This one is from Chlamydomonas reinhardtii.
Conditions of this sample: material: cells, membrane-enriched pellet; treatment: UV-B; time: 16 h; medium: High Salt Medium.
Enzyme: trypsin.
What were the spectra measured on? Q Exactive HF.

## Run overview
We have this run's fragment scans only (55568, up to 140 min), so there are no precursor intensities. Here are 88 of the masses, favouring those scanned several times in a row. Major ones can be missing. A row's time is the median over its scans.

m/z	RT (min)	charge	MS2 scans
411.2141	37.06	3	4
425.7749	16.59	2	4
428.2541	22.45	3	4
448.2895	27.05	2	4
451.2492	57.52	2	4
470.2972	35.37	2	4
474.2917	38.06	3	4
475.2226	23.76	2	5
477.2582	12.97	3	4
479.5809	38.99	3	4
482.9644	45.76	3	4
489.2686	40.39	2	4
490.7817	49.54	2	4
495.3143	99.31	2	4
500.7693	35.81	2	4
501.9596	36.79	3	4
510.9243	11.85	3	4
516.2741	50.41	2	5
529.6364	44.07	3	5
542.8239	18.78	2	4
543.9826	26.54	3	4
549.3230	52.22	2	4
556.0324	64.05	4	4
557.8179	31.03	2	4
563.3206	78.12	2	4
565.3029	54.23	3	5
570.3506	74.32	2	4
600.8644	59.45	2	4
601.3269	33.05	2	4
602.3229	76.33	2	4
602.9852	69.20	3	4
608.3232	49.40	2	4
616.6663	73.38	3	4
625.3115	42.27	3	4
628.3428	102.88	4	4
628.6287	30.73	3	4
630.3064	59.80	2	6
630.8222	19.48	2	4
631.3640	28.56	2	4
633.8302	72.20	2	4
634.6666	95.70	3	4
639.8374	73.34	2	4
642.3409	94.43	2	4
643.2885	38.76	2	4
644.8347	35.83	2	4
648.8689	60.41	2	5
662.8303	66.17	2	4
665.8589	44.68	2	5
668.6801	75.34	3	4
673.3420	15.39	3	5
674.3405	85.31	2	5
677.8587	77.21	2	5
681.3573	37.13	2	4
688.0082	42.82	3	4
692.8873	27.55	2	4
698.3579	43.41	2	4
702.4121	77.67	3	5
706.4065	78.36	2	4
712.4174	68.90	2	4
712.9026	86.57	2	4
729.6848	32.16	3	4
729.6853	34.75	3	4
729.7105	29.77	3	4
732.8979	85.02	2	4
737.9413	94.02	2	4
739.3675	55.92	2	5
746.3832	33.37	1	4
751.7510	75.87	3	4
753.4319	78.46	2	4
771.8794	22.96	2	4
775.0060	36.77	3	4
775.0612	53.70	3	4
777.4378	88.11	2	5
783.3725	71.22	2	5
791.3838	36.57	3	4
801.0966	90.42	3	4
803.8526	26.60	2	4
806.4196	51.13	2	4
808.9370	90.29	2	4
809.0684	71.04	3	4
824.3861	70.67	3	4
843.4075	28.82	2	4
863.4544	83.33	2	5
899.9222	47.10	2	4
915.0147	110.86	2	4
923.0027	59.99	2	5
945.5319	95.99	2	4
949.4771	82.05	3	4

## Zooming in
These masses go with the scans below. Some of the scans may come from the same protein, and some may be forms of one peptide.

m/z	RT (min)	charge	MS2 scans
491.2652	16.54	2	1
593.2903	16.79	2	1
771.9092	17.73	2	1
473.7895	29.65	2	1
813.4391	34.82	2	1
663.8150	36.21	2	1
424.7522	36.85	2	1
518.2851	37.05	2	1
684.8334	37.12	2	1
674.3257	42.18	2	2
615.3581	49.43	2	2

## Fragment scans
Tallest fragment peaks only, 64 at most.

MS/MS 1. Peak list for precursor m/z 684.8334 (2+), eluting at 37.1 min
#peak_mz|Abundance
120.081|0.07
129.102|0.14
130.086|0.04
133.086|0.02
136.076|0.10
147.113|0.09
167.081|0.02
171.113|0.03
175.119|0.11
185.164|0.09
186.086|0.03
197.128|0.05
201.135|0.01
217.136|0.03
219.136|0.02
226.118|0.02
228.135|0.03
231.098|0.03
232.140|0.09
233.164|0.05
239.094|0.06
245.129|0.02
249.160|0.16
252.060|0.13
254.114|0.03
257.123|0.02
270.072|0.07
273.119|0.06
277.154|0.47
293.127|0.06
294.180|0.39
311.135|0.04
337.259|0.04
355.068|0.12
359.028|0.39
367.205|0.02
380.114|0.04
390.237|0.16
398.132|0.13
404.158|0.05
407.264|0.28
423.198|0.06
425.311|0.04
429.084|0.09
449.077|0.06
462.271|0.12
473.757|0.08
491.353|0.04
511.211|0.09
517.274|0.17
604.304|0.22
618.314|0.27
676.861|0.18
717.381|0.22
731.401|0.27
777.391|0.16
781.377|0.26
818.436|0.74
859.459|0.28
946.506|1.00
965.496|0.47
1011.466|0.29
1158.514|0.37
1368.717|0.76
Candidates:
1. MSGQFTISDLNR - 0.99
Source protein: DNA-directed RNA polymerase subunit (rpoC1, A0A218N8D6)
Ion assignments:
y7: 818.436
y8: 965.496
y6: 717.381
y5: 604.304
y4: 517.274
y1: 175.119
imm. F: 120.081
internal SGQ: 273.119
b4: 404.158

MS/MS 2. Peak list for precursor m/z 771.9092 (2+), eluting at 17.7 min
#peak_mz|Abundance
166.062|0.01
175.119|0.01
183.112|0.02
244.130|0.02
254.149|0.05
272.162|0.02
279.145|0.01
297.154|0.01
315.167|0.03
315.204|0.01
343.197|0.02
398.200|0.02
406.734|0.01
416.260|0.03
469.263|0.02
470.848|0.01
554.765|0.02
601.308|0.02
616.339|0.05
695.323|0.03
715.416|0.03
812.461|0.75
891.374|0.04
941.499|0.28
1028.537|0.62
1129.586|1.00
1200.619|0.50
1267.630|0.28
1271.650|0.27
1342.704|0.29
Candidates:
1. VTAAATSEPVAEAVAR - 0.99
Source protein: RanBP2-type domain-containing protein (CHLRE_01g034380v5, A0A2K3E711)
Ion assignments:
y11: 1129.586
y8: 812.461
y10: 1028.537
y12: 1200.619
y14: 1342.704
y9: 941.499
y13: 1271.650
b3-H2O: 254.149
y6: 616.339
y7: 715.416
internal TAAA: 315.167
y4: 416.260
internal TAA: 244.130
b4: 343.197
b3: 272.162
b2-H2O: 183.112
y1: 175.119
y8++: 406.734
a4: 315.204

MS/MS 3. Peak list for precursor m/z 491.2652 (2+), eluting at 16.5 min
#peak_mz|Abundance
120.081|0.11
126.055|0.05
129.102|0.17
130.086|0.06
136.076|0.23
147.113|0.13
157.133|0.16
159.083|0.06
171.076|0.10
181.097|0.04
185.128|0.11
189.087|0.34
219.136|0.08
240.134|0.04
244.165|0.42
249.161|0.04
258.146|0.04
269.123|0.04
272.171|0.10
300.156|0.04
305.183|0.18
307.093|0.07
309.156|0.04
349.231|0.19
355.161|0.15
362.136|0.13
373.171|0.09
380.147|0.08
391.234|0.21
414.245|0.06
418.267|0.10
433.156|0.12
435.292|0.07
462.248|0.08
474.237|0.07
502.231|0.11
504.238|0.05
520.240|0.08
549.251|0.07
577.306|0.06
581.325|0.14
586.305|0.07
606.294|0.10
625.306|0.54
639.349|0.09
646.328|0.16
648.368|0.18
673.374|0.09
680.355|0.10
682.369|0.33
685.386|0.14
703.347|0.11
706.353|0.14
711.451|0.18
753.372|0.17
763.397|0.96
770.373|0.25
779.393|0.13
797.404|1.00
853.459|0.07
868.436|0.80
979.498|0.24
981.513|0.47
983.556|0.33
Candidates:
1. LADTYLSAK - 0.99
Source protein: DNA-directed RNA polymerase subunit (rpoC1, A0A218N8D6)
Ion assignments:
y7: 797.404
y8: 868.436
y6: 682.369
imm. Y: 136.076
y3: 305.183
y1-H2O: 129.102
a2: 157.133
y5: 581.325
y1: 147.113
y7-H2O: 779.393
internal DTY-H2O: 362.136
b2: 185.128
y4: 418.267
internal DTY: 380.147
y1-NH3: 130.086
b3: 300.156

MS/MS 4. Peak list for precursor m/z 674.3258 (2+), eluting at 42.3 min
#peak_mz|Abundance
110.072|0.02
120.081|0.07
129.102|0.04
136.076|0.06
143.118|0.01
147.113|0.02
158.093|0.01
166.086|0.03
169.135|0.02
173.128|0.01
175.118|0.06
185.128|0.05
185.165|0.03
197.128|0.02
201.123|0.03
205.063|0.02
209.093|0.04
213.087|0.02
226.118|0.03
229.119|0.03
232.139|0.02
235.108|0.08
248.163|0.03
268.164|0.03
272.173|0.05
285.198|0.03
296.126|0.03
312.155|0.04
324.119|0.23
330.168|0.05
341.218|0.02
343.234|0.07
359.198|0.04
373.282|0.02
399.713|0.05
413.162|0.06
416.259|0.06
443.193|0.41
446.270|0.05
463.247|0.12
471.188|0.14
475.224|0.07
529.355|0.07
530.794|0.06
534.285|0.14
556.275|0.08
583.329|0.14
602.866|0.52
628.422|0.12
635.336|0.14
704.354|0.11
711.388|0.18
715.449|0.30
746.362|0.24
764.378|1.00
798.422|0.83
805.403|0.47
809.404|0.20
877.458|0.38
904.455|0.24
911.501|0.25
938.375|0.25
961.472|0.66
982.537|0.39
Candidates:
1. (-17.03)-QPDFIETASQTK - 0.99
Source protein: DNA-directed RNA polymerase subunit (rpoC1, A0A218N8D6)
Ion assignments:
y7: 764.378
a4: 443.193
y8: 877.458
y7-H2O: 746.362
b3: 324.119
y5: 534.285
y6: 635.336
b4: 471.188
y4: 463.247
imm. F: 120.081
y3-NH3: 359.198
b2: 209.093
y1-H2O: 129.102
y2: 248.163
a3: 296.126
y1: 147.113

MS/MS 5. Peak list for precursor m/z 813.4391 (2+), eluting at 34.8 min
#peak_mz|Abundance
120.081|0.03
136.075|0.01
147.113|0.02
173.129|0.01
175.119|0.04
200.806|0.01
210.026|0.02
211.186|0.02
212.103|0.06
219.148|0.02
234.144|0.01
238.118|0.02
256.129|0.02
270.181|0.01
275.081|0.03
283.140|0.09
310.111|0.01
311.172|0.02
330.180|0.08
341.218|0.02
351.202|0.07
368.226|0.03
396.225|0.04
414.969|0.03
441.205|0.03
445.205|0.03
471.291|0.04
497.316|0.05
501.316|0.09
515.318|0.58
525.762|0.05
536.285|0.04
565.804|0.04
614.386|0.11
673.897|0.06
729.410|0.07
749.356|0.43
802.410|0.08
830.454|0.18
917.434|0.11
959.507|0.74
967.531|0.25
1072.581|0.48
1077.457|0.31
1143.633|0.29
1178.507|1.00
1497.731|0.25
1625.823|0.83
Candidates:
1. IGTPNAIETDVPGTIK - 0.98
Source protein: DNA-directed RNA polymerase subunit (rpoC1, A0A218N8D6)
Ion assignments:
y9: 959.507
y5: 515.318
y10: 1072.581
y11: 1143.633
y8: 830.454
y6: 614.386
internal PNA: 283.140
b4-H2O: 351.202
y7: 729.410
y5-H2O: 497.316
b6-H2O: 536.285
internal PNAI: 396.225
internal GTP: 256.129
internal GTP-H2O: 238.118
y1: 147.113

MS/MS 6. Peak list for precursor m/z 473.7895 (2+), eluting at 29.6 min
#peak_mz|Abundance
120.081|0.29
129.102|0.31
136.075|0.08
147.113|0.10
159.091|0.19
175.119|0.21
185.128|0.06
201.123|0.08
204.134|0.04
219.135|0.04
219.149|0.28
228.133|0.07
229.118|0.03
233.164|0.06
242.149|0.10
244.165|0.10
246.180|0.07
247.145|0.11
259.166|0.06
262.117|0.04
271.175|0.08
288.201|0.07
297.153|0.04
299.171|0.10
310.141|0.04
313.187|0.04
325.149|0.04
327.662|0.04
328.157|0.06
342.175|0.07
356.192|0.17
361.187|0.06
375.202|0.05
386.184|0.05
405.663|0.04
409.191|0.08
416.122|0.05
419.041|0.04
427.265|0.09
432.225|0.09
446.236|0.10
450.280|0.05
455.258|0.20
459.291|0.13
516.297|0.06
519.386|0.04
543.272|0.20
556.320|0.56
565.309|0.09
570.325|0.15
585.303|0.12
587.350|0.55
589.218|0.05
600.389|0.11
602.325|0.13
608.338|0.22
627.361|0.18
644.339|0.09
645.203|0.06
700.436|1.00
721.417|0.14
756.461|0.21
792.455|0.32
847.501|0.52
Candidates:
1. VFLQNVVK - 0.99
Source protein: DNA-directed RNA polymerase subunit (rpoC1, A0A218N8D6)
Ion assignments:
y6: 700.436
y5: 587.350
y7: 847.501
y1-H2O: 129.102
imm. F: 120.081
a2: 219.149
internal LQNV: 455.258
internal LQN: 356.192
y5-NH3: 570.325
y4: 459.291
b5: 602.325
b5-NH3: 585.303
b2: 247.145
y1: 147.113
y2: 246.180
internal QNV: 342.175
internal NVV: 313.187

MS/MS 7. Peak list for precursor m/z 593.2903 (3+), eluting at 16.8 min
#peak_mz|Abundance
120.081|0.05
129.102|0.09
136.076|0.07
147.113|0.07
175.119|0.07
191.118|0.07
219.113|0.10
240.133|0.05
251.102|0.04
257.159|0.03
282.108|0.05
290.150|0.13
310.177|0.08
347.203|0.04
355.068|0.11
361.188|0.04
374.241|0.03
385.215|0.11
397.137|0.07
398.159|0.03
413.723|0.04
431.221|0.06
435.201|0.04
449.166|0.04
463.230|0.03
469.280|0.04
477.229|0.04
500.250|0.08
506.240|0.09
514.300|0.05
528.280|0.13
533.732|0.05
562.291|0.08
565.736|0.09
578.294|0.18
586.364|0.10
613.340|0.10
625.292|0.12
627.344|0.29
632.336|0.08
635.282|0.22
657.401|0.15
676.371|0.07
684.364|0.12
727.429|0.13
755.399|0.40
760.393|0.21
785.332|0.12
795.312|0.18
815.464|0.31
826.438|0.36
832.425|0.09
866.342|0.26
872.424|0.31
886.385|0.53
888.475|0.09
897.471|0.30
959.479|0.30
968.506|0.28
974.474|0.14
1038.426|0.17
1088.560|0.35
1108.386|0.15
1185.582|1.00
Candidates:
1. NKGVEVLTAAC(+57.02)EAC(+57.02)QK - 0.99
Source protein: S1 motif domain-containing protein (CHLRE_12g490000v5, A0A2K3D261)
Ion assignments:
b6: 627.344
y7: 866.342
y5: 635.282
y6: 795.312
y9: 1038.426
b5: 528.280
y1-H2O: 129.102
y4: 506.240
b4-H2O++: 191.118
y1: 147.113
y3: 435.201
y6++: 398.159
y2-H2O: 257.159
Looks chimeric with: AFAAAAALDTHK (2+, m/z 593.82): b2 219.113, b3 290.150, b4 361.188, y6 684.364, y7 755.399, y8 826.438

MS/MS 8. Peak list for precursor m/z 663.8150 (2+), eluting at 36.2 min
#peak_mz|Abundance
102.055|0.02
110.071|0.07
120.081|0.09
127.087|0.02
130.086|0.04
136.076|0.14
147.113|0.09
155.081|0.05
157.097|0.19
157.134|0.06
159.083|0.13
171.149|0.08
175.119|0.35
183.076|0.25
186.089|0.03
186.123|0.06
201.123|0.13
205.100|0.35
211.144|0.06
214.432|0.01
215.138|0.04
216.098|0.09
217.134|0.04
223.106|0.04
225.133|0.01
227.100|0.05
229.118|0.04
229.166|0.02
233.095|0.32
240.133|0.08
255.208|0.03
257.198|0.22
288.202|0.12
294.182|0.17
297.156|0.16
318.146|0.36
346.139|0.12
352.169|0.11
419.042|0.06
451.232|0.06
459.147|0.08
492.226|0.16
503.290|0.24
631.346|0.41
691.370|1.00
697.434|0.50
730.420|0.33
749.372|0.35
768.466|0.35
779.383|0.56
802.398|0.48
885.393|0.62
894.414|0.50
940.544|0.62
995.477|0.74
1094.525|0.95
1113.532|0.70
Candidates:
1. TMVTDEGDAIFK - 0.99
Source protein: S1 motif domain-containing protein (CHLRE_12g490000v5, A0A2K3D261)
Ion assignments:
y10: 1094.525
y9: 995.477
y7: 779.383
y8: 894.414
a2: 205.100
b2: 233.095
y2: 294.182
imm. F: 120.081
y1: 147.113
y1-NH3: 130.086
imm. E: 102.055

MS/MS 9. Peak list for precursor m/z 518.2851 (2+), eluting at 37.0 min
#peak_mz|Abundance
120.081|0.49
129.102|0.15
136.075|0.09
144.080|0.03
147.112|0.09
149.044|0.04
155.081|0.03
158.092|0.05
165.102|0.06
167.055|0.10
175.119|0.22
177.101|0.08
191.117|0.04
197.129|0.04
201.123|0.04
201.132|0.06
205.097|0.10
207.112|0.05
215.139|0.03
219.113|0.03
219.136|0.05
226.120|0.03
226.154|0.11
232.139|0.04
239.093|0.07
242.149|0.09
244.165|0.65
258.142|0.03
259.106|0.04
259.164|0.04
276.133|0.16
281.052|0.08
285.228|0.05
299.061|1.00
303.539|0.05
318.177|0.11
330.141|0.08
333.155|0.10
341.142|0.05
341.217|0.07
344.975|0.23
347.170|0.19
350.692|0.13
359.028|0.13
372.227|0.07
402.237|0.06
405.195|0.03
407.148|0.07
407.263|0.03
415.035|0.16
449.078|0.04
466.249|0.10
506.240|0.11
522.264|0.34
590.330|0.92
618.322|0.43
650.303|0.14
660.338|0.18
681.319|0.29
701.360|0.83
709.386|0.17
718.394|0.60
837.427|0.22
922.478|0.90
Candidates:
1. LGFQAFQPK - 0.99
Source protein: DNA-directed RNA polymerase subunit (rpoC1, A0A218N8D6)
Ion assignments:
y5: 590.330
y8: 922.478
y6-NH3: 701.360
y2: 244.165
y6: 718.394
imm. F: 120.081
internal FQA: 347.170
internal FQ: 276.133
y1-H2O: 129.102
y2-H2O: 226.154
b3: 318.177
internal GF: 205.097
internal GFQ: 333.155
y1: 147.112
internal GF-CO: 177.101
y3: 372.227
internal AF-CO: 191.117
internal AF: 219.113
internal QP: 226.120

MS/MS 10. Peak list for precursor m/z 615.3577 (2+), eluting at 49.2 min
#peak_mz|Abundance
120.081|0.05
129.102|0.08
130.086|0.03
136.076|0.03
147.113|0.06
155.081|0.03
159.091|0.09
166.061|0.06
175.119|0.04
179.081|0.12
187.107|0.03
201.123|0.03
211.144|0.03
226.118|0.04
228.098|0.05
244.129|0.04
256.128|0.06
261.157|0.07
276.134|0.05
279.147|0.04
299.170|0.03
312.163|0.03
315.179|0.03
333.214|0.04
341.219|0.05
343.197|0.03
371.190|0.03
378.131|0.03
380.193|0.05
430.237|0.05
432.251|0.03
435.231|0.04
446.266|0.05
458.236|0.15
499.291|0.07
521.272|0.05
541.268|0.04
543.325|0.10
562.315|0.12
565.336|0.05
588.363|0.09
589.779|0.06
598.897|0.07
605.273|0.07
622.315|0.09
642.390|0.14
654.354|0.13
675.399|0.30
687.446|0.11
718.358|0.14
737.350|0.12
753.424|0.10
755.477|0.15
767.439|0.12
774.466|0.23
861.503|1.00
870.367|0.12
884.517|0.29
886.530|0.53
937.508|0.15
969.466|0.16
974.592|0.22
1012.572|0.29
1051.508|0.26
Candidates:
1. TGPLSVLTQSVK - 0.99
Source protein: Small nuclear ribonucleoprotein Sm D2 (CHLRE_10g453450v5, A8I074)
Ion assignments:
y8: 861.503
y6: 675.399
y7: 774.466
y9: 974.592
y5: 562.315
y1-H2O: 129.102
y1: 147.113
b3: 256.128
y3: 333.214
y1-NH3: 130.086
internal LTQ: 343.197

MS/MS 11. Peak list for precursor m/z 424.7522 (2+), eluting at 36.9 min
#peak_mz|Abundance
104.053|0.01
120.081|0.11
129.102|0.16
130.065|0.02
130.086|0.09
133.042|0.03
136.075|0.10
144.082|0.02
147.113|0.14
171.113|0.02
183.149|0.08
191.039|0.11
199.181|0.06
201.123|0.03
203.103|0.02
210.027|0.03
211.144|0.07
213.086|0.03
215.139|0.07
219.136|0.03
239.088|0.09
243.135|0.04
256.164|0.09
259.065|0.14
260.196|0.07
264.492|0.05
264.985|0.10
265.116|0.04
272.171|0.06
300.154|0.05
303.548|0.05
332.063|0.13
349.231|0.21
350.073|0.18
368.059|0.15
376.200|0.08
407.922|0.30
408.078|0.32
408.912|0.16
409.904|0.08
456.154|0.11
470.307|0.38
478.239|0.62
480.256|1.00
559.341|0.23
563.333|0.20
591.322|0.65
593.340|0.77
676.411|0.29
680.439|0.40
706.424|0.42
Candidates:
1. AALLSFAR - 0.85
Source protein: RanBP2-type domain-containing protein (CHLRE_01g034380v5, A0A2K3E711)
Ion assignments:
y4: 480.256
y5: 593.340
y6: 706.424
imm. F: 120.081
b3: 256.164
y3-NH3: 376.200

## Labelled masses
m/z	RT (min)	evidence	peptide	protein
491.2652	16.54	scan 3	LADTYLSAK	rpoC1
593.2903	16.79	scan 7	NKGVEVLTAAC(+57.02)EAC(+57.02)QK	S1 motif domain-containing protein (A0A2K3D261)
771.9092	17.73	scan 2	VTAAATSEPVAEAVAR	RanBP2-type domain-containing protein (A0A2K3E711)
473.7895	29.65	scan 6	VFLQNVVK	rpoC1
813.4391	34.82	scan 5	IGTPNAIETDVPGTIK	rpoC1
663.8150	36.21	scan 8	TMVTDEGDAIFK	S1 motif domain-containing protein (A0A2K3D261)
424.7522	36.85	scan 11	AALLSFAR	RanBP2-type domain-containing protein (A0A2K3E711)
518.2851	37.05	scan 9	LGFQAFQPK	rpoC1
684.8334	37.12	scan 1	MSGQFTISDLNR	rpoC1
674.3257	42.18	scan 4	(-17.03)-QPDFIETASQTK	rpoC1
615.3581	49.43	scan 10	TGPLSVLTQSVK	Small nuclear ribonucleoprotein Sm D2 (A8I074)

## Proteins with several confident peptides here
- Scans 1, 3, 4, 5, 6 and 9: 6 peptides of DNA-directed RNA polymerase subunit (rpoC1, A0A218N8D6). These scans cover residues 106-121, 766-773, 1194-1205, 1444-1455, 1581-1589 and 1623-1631 of its 1932 residues.
- Scans 2 and 11: 2 peptides of RanBP2-type domain-containing protein (CHLRE_01g034380v5, A0A2K3E711). These scans cover residues 122-129 and 223-238 of its 712 residues.
- Scans 7 and 8: 2 peptides of S1 motif domain-containing protein (CHLRE_12g490000v5, A0A2K3D261). These scans cover residues 148-159 and 250-265 of its 333 residues.